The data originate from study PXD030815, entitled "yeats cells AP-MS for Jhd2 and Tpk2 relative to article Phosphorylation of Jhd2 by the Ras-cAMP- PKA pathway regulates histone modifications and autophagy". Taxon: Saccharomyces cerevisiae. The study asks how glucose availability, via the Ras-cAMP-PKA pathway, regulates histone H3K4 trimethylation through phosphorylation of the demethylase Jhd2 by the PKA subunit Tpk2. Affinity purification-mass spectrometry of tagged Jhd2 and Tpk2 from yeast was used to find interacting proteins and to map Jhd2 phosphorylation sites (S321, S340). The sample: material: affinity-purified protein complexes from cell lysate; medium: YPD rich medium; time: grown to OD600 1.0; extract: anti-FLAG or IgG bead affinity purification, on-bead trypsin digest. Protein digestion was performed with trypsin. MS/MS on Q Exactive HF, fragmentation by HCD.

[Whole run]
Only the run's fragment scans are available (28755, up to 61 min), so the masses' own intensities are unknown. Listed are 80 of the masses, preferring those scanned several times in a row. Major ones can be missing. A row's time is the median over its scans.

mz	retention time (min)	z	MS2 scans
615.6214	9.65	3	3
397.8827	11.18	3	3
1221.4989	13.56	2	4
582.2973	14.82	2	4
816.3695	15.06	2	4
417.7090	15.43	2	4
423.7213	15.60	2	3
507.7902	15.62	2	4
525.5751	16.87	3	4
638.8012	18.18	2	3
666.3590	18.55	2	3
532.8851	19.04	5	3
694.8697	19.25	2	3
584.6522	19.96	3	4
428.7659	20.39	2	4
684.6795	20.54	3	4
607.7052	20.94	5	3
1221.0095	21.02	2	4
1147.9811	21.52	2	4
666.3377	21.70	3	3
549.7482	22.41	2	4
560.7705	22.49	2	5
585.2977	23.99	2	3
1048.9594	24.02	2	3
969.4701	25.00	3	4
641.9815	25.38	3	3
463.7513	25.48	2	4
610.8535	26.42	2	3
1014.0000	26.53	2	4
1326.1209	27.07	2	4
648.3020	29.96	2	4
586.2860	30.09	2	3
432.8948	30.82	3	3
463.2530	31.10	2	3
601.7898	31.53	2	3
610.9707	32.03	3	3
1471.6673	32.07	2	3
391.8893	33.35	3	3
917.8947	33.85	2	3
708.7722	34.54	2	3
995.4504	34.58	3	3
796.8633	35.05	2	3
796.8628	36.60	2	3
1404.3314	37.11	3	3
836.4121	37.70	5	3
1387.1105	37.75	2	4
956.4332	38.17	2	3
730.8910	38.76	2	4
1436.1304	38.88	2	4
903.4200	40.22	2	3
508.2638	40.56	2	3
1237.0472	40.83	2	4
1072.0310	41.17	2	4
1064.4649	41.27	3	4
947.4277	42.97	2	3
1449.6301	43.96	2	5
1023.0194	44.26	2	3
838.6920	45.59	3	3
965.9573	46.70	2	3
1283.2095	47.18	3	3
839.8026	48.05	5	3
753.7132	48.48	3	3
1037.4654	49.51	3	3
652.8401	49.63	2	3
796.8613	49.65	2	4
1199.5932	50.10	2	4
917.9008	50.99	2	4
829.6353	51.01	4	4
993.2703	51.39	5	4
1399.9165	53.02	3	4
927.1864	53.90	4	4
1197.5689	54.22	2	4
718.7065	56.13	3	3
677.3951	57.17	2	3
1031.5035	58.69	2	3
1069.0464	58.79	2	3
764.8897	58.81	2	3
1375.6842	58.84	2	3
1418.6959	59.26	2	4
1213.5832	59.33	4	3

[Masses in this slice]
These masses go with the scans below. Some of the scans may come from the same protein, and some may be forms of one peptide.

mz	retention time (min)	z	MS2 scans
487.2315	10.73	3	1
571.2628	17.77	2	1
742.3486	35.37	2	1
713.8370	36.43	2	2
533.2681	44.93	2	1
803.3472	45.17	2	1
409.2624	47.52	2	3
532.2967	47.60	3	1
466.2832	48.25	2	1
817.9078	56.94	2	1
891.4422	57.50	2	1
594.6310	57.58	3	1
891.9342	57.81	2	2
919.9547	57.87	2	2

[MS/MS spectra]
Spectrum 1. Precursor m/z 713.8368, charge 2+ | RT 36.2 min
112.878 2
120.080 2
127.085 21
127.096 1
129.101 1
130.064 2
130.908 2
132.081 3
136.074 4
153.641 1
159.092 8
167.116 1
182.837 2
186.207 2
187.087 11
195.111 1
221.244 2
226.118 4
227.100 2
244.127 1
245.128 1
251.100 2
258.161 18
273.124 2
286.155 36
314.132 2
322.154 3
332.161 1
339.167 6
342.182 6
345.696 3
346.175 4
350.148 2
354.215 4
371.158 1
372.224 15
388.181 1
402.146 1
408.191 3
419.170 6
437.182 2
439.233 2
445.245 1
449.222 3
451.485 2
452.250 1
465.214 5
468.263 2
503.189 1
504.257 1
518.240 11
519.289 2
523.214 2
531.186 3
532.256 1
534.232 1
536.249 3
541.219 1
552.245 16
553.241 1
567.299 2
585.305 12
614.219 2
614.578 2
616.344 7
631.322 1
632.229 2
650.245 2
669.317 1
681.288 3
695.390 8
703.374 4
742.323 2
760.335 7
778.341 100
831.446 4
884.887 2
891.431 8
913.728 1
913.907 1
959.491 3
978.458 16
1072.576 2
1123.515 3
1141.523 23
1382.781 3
Marked peaks:
| m/z | ion |
|---|---|
| 408.191 | y3 |
| 465.214 | y4 |
| 552.245 | y5 |
| 681.288 | y6 |
| 778.341 | y7 |
| 891.431 | y8 |
| 978.458 | y9 |
| 1141.523 | y10 |
| 286.155 | b2 |
| 449.222 | b3 |
| 536.249 | b4 |
| 129.101 | y1-H2O |
| 534.232 | y5-H2O |
| 760.335 | y7-H2O |
| 1123.515 | y10-H2O |
| 518.240 | b4-H2O |
| 631.322 | b5-H2O |
| 258.161 | a2 |
| 322.154 | WY-CO internal |
| 350.148 | WY internal |
| 371.158 | PESG internal |
| 419.170 | WYS-H2O internal |
| 437.182 | WYS internal |
| 531.186 | PESGC[Carbamidomethyl] internal |
| 136.074 | immonium Y |
| 159.092 | immonium W |
Peptide: VWYSIPESGC[Carbamidomethyl]TK
Conf.: 99%

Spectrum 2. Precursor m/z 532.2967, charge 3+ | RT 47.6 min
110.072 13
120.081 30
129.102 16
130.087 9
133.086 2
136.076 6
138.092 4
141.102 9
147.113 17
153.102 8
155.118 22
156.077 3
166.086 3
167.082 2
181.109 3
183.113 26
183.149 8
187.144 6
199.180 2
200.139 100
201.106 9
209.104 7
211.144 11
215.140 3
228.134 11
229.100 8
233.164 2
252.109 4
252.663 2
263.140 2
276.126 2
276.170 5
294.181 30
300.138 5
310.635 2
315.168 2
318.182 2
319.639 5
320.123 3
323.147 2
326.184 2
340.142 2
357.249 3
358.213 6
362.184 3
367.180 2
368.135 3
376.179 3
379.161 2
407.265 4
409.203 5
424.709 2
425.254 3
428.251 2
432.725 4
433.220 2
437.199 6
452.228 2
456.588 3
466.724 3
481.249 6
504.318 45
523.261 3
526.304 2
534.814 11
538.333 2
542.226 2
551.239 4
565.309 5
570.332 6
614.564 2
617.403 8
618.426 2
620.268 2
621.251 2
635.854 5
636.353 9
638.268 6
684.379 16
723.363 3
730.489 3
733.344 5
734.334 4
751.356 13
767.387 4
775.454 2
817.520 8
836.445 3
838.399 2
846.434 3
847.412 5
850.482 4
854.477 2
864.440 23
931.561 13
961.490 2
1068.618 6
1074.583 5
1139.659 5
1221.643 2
Marked peaks:
| m/z | ion |
|---|---|
| 147.113 | y1 |
| 294.181 | y2 |
| 407.265 | y3 |
| 504.318 | y4 |
| 252.663 | y4++ |
| 617.403 | y5 |
| 730.489 | y6 |
| 817.520 | y7 |
| 931.561 | y8 |
| 1068.618 | y9 |
| 534.814 | y9++ |
| 1139.659 | y10 |
| 570.332 | y10++ |
| 635.854 | y11++ |
| 684.379 | y12++ |
| 456.588 | y12+++ |
| 228.134 | b2 |
| 129.102 | y1-H2O |
| 130.087 | y1-NH3 |
| 276.170 | y2-H2O |
| 200.139 | a2 |
| 181.109 | AH-CO internal |
| 183.149 | LP-CO internal |
| 201.106 | PM-CO internal |
| 209.104 | AH internal |
| 211.144 | LP internal |
| 229.100 | PM internal |
| 252.109 | HN internal |
| 300.138 | PMA internal |
| 315.168 | NSL internal |
| 323.147 | AHN internal |
| 340.142 | MAH internal |
| 358.213 | PLF internal |
| 428.251 | NSLL internal |
| 437.199 | PMAH internal |
| 452.228 | HNSL internal |
| 551.239 | PMAHN internal |
| 638.268 | PMAHNS internal |
| 110.072 | immonium H |
| 120.081 | immonium F |
Peptide: NLPMAHNSLLPLFK
Conf.: 99%

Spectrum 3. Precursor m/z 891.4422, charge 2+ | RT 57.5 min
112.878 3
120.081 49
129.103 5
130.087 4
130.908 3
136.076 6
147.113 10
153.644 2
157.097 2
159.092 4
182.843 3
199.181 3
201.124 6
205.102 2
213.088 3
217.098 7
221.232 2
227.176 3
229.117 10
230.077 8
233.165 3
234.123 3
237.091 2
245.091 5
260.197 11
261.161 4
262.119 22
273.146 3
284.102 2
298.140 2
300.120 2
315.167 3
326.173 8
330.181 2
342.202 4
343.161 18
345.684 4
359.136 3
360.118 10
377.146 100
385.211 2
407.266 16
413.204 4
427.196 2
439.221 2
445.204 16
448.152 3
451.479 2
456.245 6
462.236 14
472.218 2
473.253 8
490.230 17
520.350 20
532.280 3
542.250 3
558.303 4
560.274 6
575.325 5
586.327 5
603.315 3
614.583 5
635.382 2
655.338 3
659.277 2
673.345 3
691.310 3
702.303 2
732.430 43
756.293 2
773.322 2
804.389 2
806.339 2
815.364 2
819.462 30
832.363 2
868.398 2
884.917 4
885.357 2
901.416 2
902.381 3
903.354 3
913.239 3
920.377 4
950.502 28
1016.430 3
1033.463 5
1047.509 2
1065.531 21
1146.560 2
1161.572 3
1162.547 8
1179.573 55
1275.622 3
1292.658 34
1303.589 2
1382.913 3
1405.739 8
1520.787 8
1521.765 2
Marked peaks:
| m/z | ion |
|---|---|
| 147.113 | y1 |
| 260.197 | y2 |
| 407.266 | y3 |
| 520.350 | y4 |
| 635.382 | y5 |
| 732.430 | y6 |
| 819.462 | y7 |
| 950.502 | y8 |
| 1065.531 | y9 |
| 1179.573 | y10 |
| 1292.658 | y11 |
| 1405.739 | y12 |
| 262.119 | b2 |
| 377.146 | b3 |
| 490.230 | b4 |
| 603.315 | b5 |
| 129.103 | y1-H2O |
| 130.087 | y1-NH3 |
| 1161.572 | y10-H2O |
| 1162.547 | y10-NH3 |
| 1275.622 | y11-NH3 |
| 245.091 | b2-NH3 |
| 359.136 | b3-H2O |
| 360.118 | b3-NH3 |
| 472.218 | b4-H2O |
| 815.364 | b7-NH3 |
| 234.123 | a2 |
| 462.236 | a4 |
| 199.181 | LL-CO internal |
| 201.124 | DL-CO internal |
| 213.088 | PD internal |
| 227.176 | LL internal |
| 229.117 | DL internal |
| 230.077 | ND internal |
| 233.165 | LF-CO internal |
| 261.161 | LF internal |
| 300.120 | SPD internal |
| 326.173 | PDL internal |
| 342.202 | DLL internal |
| 343.161 | NDL internal |
| 413.204 | SPDL internal |
| 448.152 | NDMS internal |
| 456.245 | NDLL internal |
| 586.327 | PDLFI internal |
| 120.081 | immonium F |
Peptide: FNDLLNDMSPDLFIK
Conf.: 99%

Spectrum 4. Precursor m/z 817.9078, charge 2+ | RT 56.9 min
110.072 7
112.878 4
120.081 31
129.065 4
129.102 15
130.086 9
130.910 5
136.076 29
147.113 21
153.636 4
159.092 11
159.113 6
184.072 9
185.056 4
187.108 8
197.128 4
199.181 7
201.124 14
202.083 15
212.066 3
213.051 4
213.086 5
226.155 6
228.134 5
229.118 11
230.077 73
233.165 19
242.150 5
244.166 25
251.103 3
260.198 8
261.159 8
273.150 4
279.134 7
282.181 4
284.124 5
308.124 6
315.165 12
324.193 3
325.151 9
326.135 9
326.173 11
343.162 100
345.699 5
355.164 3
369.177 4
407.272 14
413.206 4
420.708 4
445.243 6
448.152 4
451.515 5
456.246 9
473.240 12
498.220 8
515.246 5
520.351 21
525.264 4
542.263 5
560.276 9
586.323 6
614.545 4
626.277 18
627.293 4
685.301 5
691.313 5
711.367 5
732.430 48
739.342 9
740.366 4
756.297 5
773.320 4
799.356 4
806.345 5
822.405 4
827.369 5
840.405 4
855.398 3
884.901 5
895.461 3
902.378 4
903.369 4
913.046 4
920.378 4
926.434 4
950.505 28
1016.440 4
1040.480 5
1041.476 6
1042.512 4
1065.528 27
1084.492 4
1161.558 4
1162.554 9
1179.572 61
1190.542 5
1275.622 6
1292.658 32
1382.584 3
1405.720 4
Compared with scan 3, the neutral mass is about 147.07 Da lighter. The peaks in common include scan 3's y1, y2, y4, y6, y8, y9, y10 and y11. Shifted by that mass: scan 3's b3 to 230.077 (b2 here), b4 to 343.162 (b3 here), b5 to 456.246 (b4 here).
Marked peaks:
| m/z | ion |
|---|---|
| 147.113 | y1 |
| 260.198 | y2 |
| 520.351 | y4 |
| 732.430 | y6 |
| 950.505 | y8 |
| 1065.528 | y9 |
| 1179.572 | y10 |
| 1292.658 | y11 |
| 230.077 | b2 |
| 343.162 | b3 |
| 456.246 | b4 |
| 129.102 | y1-H2O |
| 130.086 | y1-NH3 |
| 1161.558 | y10-H2O |
| 1162.554 | y10-NH3 |
| 1275.622 | y11-NH3 |
| 212.066 | b2-H2O |
| 213.051 | b2-NH3 |
| 325.151 | b3-H2O |
| 326.135 | b3-NH3 |
| 202.083 | a2 |
| 315.165 | a3 |
| 201.124 | DL-CO internal |
| 213.086 | PD internal |
| 228.134 | LN internal |
| 229.118 | DL internal |
| 233.165 | LF-CO internal |
| 261.159 | LF internal |
| 326.173 | PDL internal |
| 413.206 | SPDL internal |
| 448.152 | NDMS internal |
| 473.240 | PDLF internal |
| 586.323 | PDLFI internal |
| 120.081 | immonium F |
Peptide: NDLLNDMSPDLFIK
Conf.: 99%

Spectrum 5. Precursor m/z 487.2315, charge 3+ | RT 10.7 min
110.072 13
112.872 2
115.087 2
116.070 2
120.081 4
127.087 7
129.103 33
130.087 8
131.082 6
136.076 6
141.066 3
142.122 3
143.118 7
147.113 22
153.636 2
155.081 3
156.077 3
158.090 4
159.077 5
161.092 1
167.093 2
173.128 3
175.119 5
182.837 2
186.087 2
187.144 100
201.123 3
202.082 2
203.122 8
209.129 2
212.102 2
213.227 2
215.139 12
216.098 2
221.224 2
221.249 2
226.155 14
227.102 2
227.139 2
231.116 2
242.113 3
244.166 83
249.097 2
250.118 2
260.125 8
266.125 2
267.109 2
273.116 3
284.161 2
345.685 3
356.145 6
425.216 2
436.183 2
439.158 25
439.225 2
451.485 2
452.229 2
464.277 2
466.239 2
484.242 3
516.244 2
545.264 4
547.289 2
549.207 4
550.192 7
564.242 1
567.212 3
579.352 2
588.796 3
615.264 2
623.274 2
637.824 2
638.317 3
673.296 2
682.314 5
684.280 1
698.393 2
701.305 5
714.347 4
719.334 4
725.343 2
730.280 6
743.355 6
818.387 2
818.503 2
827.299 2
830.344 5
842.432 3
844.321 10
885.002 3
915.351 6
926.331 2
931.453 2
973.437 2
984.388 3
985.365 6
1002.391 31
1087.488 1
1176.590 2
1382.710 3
Marked peaks:
| m/z | ion |
|---|---|
| 147.113 | y1 |
| 244.166 | y2 |
| 545.264 | y5 |
| 682.314 | y6 |
| 973.437 | y8 |
| 1087.488 | y9 |
| 623.274 | y11++ |
| 215.139 | b2 |
| 129.103 | y1-H2O |
| 130.087 | y1-NH3 |
| 226.155 | y2-H2O |
| 227.139 | y2-NH3 |
| 284.161 | b3-H2O |
| 187.144 | a2 |
| 131.082 | SA-CO internal |
| 141.066 | SA-H2O internal |
| 159.077 | SA internal |
| 173.128 | LS-CO internal |
| 186.087 | AN internal |
| 201.123 | LS internal |
| 249.097 | HE-H2O internal |
| 266.125 | QH internal |
| 267.109 | HE internal |
| 436.183 | SANY internal |
| 439.158 | HEGD internal |
| 110.072 | immonium H |
| 136.076 | immonium Y |
Peptide: TLSANYQHEGDPK
Conf.: 99%

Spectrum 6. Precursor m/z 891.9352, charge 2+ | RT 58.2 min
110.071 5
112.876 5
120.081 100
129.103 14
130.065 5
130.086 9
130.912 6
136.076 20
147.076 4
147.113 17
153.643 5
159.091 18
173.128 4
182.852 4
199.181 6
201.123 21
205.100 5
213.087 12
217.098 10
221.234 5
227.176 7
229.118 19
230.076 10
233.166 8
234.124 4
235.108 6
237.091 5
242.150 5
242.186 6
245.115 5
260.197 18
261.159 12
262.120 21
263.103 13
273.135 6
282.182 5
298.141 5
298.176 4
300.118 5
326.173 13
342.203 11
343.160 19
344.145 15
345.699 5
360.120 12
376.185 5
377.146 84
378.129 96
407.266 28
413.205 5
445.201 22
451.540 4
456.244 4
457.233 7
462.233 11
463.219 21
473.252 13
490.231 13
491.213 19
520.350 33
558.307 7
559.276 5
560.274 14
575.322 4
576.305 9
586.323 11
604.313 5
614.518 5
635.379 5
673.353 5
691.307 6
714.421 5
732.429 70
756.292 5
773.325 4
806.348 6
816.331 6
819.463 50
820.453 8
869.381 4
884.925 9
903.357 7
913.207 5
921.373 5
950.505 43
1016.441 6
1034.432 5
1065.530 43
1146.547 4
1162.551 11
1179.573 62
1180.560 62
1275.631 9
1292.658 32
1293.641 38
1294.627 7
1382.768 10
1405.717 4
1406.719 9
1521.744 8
Against scan 3, the neutral mass is about 0.99 Da heavier. Recurring here: that scan's y2, y3, y4, y5, y6, y7, y8 and y9. Moved by the same mass: scan 3's y10 to 1180.560, y11 to 1293.641, y12 to 1406.719.
Marked peaks:
| m/z | ion |
|---|---|
| 147.113 | y1 |
| 260.197 | y2 |
| 407.266 | y3 |
| 520.350 | y4 |
| 635.379 | y5 |
| 732.429 | y6 |
| 819.463 | y7 |
| 950.505 | y8 |
| 1065.530 | y9 |
| 1180.560 | y10 |
| 1293.641 | y11 |
| 1406.719 | y12 |
| 1521.744 | y13 |
| 262.120 | b2 |
| 377.146 | b3 |
| 490.231 | b4 |
| 129.103 | y1-H2O |
| 130.086 | y1-NH3 |
| 242.186 | y2-H2O |
| 714.421 | y6-H2O |
| 1162.551 | y10-H2O |
| 1275.631 | y11-H2O |
| 360.120 | b3-NH3 |
| 234.124 | a2 |
| 462.233 | a4 |
| 199.181 | LL-CO internal |
| 201.123 | DL-CO internal |
| 213.087 | PD internal |
| 227.176 | LL internal |
| 229.118 | DL internal |
| 230.076 | ND internal |
| 233.166 | LF-CO internal |
| 261.159 | LF internal |
| 300.118 | SPD internal |
| 326.173 | PDL internal |
| 342.203 | DLL internal |
| 343.160 | NDL internal |
| 344.145 | LN[Deamidated]D internal |
| 376.185 | DLF internal |
| 413.205 | SPDL internal |
| 456.244 | NDLL internal |
| 457.233 | DLLN[Deamidated] internal |
| 586.323 | PDLFI internal |
| 120.081 | immonium F |
Peptide: FNDLLN[Deamidated]DMSPDLFIK
Conf.: 60%
Competing matches: FN[Deamidated]DLLNDMSPDLFIK (35%)
Localization is not certain.

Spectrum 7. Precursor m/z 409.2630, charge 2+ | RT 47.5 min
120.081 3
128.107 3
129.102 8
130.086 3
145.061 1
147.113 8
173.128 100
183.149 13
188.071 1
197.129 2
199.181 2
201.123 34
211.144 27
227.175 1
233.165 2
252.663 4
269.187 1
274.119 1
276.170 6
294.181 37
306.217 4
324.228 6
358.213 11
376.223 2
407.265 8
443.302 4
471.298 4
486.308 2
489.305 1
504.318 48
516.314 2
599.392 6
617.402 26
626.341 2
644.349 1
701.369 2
Compared with scan 2, this peptide measures about 777.36 Da lighter. Recurring here: scan 2's y1, y2, y3, y4, y4++ and y5.
Marked peaks:
| m/z | ion |
|---|---|
| 147.113 | y1 |
| 294.181 | y2 |
| 407.265 | y3 |
| 504.318 | y4 |
| 252.663 | y4++ |
| 617.402 | y5 |
| 201.123 | b2 |
| 129.102 | y1-H2O |
| 130.086 | y1-NH3 |
| 276.170 | y2-H2O |
| 486.308 | y4-H2O |
| 173.128 | a2 |
| 183.149 | LP-CO internal |
| 199.181 | LL-CO internal |
| 211.144 | LP internal |
| 227.175 | LL internal |
| 324.228 | LLP internal |
| 358.213 | PLF internal |
| 471.298 | LPLF internal |
| 120.081 | immonium F |
Peptide: SLLPLFK
Conf.: 99%

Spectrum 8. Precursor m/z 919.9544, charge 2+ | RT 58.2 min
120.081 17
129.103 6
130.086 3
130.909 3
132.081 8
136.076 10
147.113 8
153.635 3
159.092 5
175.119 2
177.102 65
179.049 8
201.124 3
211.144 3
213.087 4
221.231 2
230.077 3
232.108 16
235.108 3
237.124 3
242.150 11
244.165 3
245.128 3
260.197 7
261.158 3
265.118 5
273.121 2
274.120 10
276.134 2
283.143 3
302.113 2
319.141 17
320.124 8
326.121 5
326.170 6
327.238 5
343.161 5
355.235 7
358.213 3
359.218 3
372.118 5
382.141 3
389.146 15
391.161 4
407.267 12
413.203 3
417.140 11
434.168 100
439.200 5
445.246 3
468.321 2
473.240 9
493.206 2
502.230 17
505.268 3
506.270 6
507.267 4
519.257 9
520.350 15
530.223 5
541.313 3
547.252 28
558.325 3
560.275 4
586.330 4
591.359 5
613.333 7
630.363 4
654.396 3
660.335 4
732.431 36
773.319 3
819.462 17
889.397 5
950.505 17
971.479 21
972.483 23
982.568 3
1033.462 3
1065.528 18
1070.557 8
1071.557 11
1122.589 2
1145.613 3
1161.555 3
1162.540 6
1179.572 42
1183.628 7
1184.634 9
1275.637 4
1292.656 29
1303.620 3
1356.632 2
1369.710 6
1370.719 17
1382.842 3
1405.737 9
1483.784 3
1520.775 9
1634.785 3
Relative to scan 3, this peptide measures about 57.02 Da heavier. Shared peaks include that scan's y4, y6, y7, y8, y9, y10, y11 and y12. Shifted by that mass: scan 3's b2 to 319.141, b3 to 434.168, b4 to 547.252, b5 to 660.335.
Marked peaks:
| m/z | ion |
|---|---|
| 147.113 | y1 |
| 260.197 | y2 |
| 407.267 | y3 |
| 520.350 | y4 |
| 732.431 | y6 |
| 819.462 | y7 |
| 950.505 | y8 |
| 1065.528 | y9 |
| 1179.572 | y10 |
| 1292.656 | y11 |
| 1405.737 | y12 |
| 1520.775 | y13 |
| 319.141 | b2 |
| 434.168 | b3 |
| 547.252 | b4 |
| 660.335 | b5 |
| 129.103 | y1-H2O |
| 130.086 | y1-NH3 |
| 1161.555 | y10-H2O |
| 1162.540 | y10-NH3 |
| 1275.637 | y11-NH3 |
| 302.113 | b2-NH3 |
| 417.140 | b3-NH3 |
| 530.223 | b4-NH3 |
| 177.102 | a1 |
| 519.257 | a4 |
| 213.087 | PD internal |
| 230.077 | ND internal |
| 261.158 | LF internal |
| 326.170 | PDL internal |
| 343.161 | NDL internal |
| 413.203 | SPDL internal |
| 473.240 | PDLF internal |
| 120.081 | immonium F |
Peptide: [Carbamidomethyl]-FNDLLNDMSPDLFIK
Conf.: 65%

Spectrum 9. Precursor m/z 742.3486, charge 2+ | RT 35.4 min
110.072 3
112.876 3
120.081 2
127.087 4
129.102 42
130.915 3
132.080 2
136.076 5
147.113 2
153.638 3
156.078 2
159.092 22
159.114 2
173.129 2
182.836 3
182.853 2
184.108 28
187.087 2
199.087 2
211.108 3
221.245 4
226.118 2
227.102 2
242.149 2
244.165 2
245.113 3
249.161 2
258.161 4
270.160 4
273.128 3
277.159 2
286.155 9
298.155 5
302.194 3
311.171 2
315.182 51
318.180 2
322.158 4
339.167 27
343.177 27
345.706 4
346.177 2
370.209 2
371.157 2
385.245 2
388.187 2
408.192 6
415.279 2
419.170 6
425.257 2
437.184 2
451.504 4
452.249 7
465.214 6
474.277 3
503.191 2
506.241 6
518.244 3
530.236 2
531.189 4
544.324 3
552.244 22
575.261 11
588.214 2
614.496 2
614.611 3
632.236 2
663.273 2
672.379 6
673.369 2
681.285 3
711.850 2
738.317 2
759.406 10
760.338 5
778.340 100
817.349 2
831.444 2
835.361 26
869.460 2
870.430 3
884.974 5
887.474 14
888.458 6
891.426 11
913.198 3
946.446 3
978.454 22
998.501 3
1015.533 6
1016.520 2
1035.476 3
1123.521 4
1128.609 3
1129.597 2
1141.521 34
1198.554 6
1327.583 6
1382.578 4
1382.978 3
Marked peaks: no assignments
Peptide: not identified

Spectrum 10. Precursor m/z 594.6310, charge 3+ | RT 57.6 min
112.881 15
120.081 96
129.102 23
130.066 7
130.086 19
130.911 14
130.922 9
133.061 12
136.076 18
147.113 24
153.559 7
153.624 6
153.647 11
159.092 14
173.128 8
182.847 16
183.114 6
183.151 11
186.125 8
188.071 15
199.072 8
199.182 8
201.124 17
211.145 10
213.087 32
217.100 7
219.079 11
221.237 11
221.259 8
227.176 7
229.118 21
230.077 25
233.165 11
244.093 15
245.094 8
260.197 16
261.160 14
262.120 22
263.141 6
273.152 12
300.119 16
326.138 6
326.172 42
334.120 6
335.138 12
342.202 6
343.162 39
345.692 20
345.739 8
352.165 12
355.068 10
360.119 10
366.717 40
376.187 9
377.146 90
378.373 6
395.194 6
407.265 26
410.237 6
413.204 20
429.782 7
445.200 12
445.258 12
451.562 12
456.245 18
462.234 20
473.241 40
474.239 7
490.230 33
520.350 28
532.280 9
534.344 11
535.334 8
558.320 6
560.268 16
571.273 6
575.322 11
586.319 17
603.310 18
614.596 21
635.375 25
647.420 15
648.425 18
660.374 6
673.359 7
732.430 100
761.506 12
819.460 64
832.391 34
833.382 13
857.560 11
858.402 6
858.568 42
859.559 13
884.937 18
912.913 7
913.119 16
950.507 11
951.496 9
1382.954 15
Same neutral mass as scan 3, in a different charge state and at about the same time. Shared peaks include that scan's y1, y2, y3, y4, y5, y6, y7 and y8.
Marked peaks:
| m/z | ion |
|---|---|
| 147.113 | y1 |
| 260.197 | y2 |
| 407.265 | y3 |
| 520.350 | y4 |
| 635.375 | y5 |
| 732.430 | y6 |
| 366.717 | y6++ |
| 819.460 | y7 |
| 410.237 | y7++ |
| 950.507 | y8 |
| 262.120 | b2 |
| 377.146 | b3 |
| 490.230 | b4 |
| 603.310 | b5 |
| 832.391 | b7 |
| 129.102 | y1-H2O |
| 130.086 | y1-NH3 |
| 245.094 | b2-NH3 |
| 360.119 | b3-NH3 |
| 462.234 | a4 |
| 575.322 | a5 |
| 300.119 | SPD internal |
| 326.172 | PDL internal |
| 342.202 | DLL internal |
| 343.162 | NDL internal |
| 376.187 | DLF internal |
| 413.204 | SPDL internal |
| 456.245 | NDLL internal |
| 473.241 | PDLF internal |
| 120.081 | immonium F |
Peptide: FNDLLNDMSPDLFIK
Conf.: 99%

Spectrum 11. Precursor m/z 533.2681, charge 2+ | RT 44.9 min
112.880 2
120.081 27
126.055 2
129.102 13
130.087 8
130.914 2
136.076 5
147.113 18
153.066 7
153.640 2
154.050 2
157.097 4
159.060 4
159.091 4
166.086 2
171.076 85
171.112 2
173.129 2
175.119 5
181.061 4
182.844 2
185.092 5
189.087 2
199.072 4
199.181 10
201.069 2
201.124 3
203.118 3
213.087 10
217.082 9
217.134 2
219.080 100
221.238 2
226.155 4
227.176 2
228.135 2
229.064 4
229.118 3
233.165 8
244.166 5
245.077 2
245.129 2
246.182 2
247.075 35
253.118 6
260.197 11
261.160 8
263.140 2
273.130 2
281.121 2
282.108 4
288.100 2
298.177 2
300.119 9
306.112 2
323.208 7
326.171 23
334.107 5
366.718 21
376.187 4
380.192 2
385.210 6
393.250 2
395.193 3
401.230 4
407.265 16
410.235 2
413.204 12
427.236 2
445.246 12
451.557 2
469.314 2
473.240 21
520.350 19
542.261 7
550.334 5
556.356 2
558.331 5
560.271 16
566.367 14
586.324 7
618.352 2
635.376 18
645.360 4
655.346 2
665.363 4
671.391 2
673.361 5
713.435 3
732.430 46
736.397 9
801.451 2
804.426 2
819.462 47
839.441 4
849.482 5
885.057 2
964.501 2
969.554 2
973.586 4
Relative to scan 4, the neutral mass is about 569.28 Da lighter. Recurring here: that scan's y1, y2, y4 and y6.
Marked peaks:
| m/z | ion |
|---|---|
| 147.113 | y1 |
| 260.197 | y2 |
| 407.265 | y3 |
| 520.350 | y4 |
| 635.376 | y5 |
| 732.430 | y6 |
| 366.718 | y6++ |
| 819.462 | y7 |
| 410.235 | y7++ |
| 247.075 | b2 |
| 334.107 | b3 |
| 129.102 | y1-H2O |
| 130.087 | y1-NH3 |
| 618.352 | y5-NH3 |
| 801.451 | y7-H2O |
| 401.230 | y7-H2O++ |
| 229.064 | b2-H2O |
| 219.080 | a2 |
| 306.112 | a3 |
| 157.097 | SP-CO internal |
| 185.092 | SP internal |
| 201.124 | DL-CO internal |
| 213.087 | PD internal |
| 229.118 | DL internal |
| 233.165 | LF-CO internal |
| 261.160 | LF internal |
| 282.108 | SPD-H2O internal |
| 300.119 | SPD internal |
| 326.171 | PDL internal |
| 376.187 | DLF internal |
| 413.204 | SPDL internal |
| 473.240 | PDLF internal |
| 586.324 | PDLFI internal |
| 120.081 | immonium F |
Peptide: DMSPDLFIK
Conf.: 99%

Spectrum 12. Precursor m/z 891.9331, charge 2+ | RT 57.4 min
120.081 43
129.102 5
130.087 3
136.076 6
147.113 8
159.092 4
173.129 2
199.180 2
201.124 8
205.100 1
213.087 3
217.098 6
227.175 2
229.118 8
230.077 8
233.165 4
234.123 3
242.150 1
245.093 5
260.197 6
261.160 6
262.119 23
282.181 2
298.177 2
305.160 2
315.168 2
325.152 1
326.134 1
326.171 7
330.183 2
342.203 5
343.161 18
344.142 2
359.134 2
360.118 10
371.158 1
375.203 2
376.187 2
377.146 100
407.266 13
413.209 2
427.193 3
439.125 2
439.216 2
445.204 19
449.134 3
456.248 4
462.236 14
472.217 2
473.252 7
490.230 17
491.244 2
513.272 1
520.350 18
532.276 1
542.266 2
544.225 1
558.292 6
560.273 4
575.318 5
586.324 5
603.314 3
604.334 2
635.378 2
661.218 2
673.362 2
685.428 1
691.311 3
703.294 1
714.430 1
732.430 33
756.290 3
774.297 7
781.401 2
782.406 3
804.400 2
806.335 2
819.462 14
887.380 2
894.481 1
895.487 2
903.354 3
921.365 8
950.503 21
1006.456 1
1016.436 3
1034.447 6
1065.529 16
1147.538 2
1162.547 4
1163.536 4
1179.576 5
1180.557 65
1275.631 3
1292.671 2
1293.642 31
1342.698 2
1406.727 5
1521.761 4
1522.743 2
Against scan 10, the neutral mass is about 0.98 Da heavier. The peaks in common include scan 10's y1, y2, y3, y4, y5, y6, y7 and y8.
Marked peaks:
| m/z | ion |
|---|---|
| 147.113 | y1 |
| 260.197 | y2 |
| 407.266 | y3 |
| 520.350 | y4 |
| 635.378 | y5 |
| 732.430 | y6 |
| 819.462 | y7 |
| 950.503 | y8 |
| 1065.529 | y9 |
| 1180.557 | y10 |
| 1293.642 | y11 |
| 1406.727 | y12 |
| 1521.761 | y13 |
| 262.119 | b2 |
| 377.146 | b3 |
| 490.230 | b4 |
| 603.314 | b5 |
| 129.102 | y1-H2O |
| 130.087 | y1-NH3 |
| 1162.547 | y10-H2O |
| 1163.536 | y10-NH3 |
| 1275.631 | y11-H2O |
| 245.093 | b2-NH3 |
| 359.134 | b3-H2O |
| 360.118 | b3-NH3 |
| 472.217 | b4-H2O |
| 234.123 | a2 |
| 462.236 | a4 |
| 575.318 | a5 |
| 199.180 | LL-CO internal |
| 201.124 | DL-CO internal |
| 213.087 | PD internal |
| 227.175 | LL internal |
| 229.118 | DL internal |
| 230.077 | ND internal |
| 233.165 | LF-CO internal |
| 261.160 | LF internal |
| 326.171 | PDL internal |
| 342.203 | DLL internal |
| 343.161 | NDL internal |
| 376.187 | DLF internal |
| 449.134 | N[Deamidated]DMS internal |
| 456.248 | NDLL internal |
| 586.324 | PDLFI internal |
| 120.081 | immonium F |
Peptide: FNDLLN[Deamidated]DMSPDLFIK
Conf.: 99%

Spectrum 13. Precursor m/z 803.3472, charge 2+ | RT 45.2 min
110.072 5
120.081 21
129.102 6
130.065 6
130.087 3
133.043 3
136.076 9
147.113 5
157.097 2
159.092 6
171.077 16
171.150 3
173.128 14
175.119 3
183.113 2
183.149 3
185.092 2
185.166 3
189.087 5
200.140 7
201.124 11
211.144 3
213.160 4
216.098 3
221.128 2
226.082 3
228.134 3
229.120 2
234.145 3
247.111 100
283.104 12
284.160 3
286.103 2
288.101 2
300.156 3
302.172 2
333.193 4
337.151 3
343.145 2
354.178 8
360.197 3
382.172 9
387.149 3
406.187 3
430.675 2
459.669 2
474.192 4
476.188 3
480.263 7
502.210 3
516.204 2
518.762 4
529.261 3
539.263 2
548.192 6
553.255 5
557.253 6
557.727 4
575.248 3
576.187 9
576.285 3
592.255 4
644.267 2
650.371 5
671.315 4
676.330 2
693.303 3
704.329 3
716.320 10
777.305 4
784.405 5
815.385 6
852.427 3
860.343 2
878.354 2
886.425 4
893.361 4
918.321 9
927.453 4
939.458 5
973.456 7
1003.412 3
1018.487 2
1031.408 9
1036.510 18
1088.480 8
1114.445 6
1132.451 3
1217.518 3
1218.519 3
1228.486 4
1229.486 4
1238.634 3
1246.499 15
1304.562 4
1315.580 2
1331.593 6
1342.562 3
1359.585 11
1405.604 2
Marked peaks:
| m/z | ion |
|---|---|
| 247.111 | y2 |
| 360.197 | y3 |
| 576.187 | b4 |
| 918.321 | b7 |
| 459.669 | b7++ |
| 1031.408 | b8 |
| 516.204 | b8++ |
| 1132.451 | b9 |
| 1246.499 | b10 |
| 1359.585 | b11 |
| 784.405 | y7-H2O |
| 1114.445 | b9-H2O |
| 557.727 | b9-H2O++ |
| 1228.486 | b10-H2O |
| 1229.486 | b10-NH3 |
| 1342.562 | b11-NH3 |
| 548.192 | a4 |
| 1003.412 | a8 |
| 1331.593 | a11 |
| 343.145 | PMN internal |
| 671.315 | PMNLTN internal |
| 110.072 | immonium H |
| 133.043 | immonium C(cam) |
| 136.076 | immonium Y |
Peptide: YC[Carbamidomethyl]DHPMNLTNLPM
Conf.: 99%

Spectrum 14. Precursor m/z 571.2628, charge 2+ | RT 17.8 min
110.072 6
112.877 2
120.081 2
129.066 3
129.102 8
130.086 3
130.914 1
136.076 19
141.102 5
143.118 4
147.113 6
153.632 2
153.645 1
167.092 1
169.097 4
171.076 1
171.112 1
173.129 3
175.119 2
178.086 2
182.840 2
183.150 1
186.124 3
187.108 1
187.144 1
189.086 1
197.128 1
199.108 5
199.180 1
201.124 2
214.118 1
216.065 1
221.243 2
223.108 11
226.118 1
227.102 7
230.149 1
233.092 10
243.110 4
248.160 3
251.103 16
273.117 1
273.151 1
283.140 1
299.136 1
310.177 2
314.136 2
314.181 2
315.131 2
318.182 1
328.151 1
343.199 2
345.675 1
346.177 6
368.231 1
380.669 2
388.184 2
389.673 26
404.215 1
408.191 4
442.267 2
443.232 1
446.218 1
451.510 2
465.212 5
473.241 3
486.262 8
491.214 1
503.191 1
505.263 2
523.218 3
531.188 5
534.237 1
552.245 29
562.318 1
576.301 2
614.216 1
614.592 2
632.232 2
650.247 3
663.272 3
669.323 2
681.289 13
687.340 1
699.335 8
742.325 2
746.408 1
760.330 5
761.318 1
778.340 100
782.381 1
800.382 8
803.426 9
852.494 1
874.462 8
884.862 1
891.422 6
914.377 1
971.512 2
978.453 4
Relative to scan 1, the neutral mass is about 285.15 Da lighter. Recurring here: scan 1's y3, y4, y5, y6, y7, y8 and y9. Shifted by that mass: that scan's b4 to 251.103 (b2 here).
Marked peaks:
| m/z | ion |
|---|---|
| 147.113 | y1 |
| 248.160 | y2 |
| 408.191 | y3 |
| 465.212 | y4 |
| 552.245 | y5 |
| 681.289 | y6 |
| 778.340 | y7 |
| 389.673 | y7++ |
| 891.422 | y8 |
| 446.218 | y8++ |
| 978.453 | y9 |
| 251.103 | b2 |
| 129.102 | y1-H2O |
| 130.086 | y1-NH3 |
| 230.149 | y2-H2O |
| 534.237 | y5-H2O |
| 663.272 | y6-H2O |
| 760.330 | y7-H2O |
| 761.318 | y7-NH3 |
| 380.669 | y7-H2O++ |
| 233.092 | b2-H2O |
| 346.177 | b3-H2O |
| 443.232 | b4-H2O |
| 223.108 | a2 |
| 173.129 | SI-CO internal |
| 199.108 | PE-CO internal |
| 201.124 | SI internal |
| 227.102 | PE internal |
| 314.136 | PES internal |
| 531.188 | PESGC[Carbamidomethyl] internal |
| 632.232 | PESGC[Carbamidomethyl]T internal |
| 136.076 | immonium Y |
Peptide: YSIPESGC[Carbamidomethyl]TK
Conf.: 99%

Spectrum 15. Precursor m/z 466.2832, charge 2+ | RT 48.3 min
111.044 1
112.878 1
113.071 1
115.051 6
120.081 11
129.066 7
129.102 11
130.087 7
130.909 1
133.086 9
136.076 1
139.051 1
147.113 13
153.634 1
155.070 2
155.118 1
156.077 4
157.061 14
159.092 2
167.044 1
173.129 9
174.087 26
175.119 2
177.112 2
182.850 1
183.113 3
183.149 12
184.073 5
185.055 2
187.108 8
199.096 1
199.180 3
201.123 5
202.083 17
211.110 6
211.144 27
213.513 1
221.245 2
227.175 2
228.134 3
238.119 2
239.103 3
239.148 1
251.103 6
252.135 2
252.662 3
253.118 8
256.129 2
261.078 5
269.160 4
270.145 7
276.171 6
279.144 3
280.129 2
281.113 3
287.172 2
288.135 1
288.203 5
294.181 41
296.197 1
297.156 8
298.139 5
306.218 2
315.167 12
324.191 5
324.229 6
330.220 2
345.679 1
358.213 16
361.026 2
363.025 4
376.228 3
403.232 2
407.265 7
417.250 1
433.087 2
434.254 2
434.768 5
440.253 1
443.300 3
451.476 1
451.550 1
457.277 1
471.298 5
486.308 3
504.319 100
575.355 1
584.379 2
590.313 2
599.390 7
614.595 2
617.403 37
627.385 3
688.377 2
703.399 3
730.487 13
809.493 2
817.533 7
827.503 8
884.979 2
Against scan 7, the neutral mass is about 114.04 Da heavier. The peaks in common include that scan's y1, y2, y3, y4, y4++ and y5. Moved by the same mass: scan 7's b2 to 315.167 (b3 here).
Marked peaks:
| m/z | ion |
|---|---|
| 147.113 | y1 |
| 294.181 | y2 |
| 407.265 | y3 |
| 504.319 | y4 |
| 252.662 | y4++ |
| 617.403 | y5 |
| 730.487 | y6 |
| 202.083 | b2 |
| 315.167 | b3 |
| 129.102 | y1-H2O |
| 130.087 | y1-NH3 |
| 276.171 | y2-H2O |
| 486.308 | y4-H2O |
| 184.073 | b2-H2O |
| 185.055 | b2-NH3 |
| 297.156 | b3-H2O |
| 298.139 | b3-NH3 |
| 174.087 | a2 |
| 287.172 | a3 |
| 457.277 | p-H2O++ |
| 173.129 | SL-CO internal |
| 183.113 | SL-H2O internal |
| 183.149 | LP-CO internal |
| 199.180 | LL-CO internal |
| 201.123 | SL internal |
| 211.144 | LP internal |
| 227.175 | LL internal |
| 324.229 | LLP internal |
| 358.213 | PLF internal |
| 471.298 | LPLF internal |
| 120.081 | immonium F |
Peptide: NSLLPLFK
Conf.: 99%

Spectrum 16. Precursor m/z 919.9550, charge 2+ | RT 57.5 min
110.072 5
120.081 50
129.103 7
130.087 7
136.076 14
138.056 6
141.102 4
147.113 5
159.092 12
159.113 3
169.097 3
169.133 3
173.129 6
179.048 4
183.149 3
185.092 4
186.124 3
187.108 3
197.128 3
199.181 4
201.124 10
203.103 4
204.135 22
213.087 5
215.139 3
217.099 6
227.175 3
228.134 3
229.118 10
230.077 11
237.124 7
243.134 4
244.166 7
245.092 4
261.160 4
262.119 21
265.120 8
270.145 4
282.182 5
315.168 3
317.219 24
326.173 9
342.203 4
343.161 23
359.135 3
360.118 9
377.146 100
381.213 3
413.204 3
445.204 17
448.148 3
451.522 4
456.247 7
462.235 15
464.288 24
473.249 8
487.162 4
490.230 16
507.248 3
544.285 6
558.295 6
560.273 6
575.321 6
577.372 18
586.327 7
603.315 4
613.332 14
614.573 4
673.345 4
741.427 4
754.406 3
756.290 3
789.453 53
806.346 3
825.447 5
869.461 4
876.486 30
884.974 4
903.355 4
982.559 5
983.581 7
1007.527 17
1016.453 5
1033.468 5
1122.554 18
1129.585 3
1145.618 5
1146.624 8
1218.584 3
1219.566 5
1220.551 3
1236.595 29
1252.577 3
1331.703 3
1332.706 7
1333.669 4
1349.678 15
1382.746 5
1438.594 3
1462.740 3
Marked peaks: no assignments
Peptide: not identified

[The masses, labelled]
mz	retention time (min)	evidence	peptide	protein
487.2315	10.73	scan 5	TLSANYQHEGDPK	JHD2
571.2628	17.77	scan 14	YSIPESGC[Carbamidomethyl]TK	JHD2
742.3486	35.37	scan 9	no label	-
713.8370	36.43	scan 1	VWYSIPESGC[Carbamidomethyl]TK	JHD2
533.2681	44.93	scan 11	DMSPDLFIK	JHD2
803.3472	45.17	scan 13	YC[Carbamidomethyl]DHPMNLTNLPM	JHD2
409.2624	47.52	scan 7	SLLPLFK	JHD2
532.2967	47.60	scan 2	NLPMAHNSLLPLFK	JHD2
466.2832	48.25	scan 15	NSLLPLFK	JHD2
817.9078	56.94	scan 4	NDLLNDMSPDLFIK	JHD2
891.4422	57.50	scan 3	FNDLLNDMSPDLFIK	JHD2
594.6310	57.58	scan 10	FNDLLNDMSPDLFIK	JHD2
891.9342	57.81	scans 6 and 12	FNDLLN[Deamidated]DMSPDLFIK	JHD2
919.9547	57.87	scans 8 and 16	[Carbamidomethyl]-FNDLLNDMSPDLFIK (uncertain)	JHD2, if the peptide is right

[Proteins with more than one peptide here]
- Scans 1, 2, 3, 4, 5, 6, 7, 10, 11, 12, 13, 14 and 15: 10 peptides of Histone demethylase JHD2 (JHD2, P47156). These scans cover residues 382-404 and 433-472 of its 728 residues. Scan 8 may belong here too.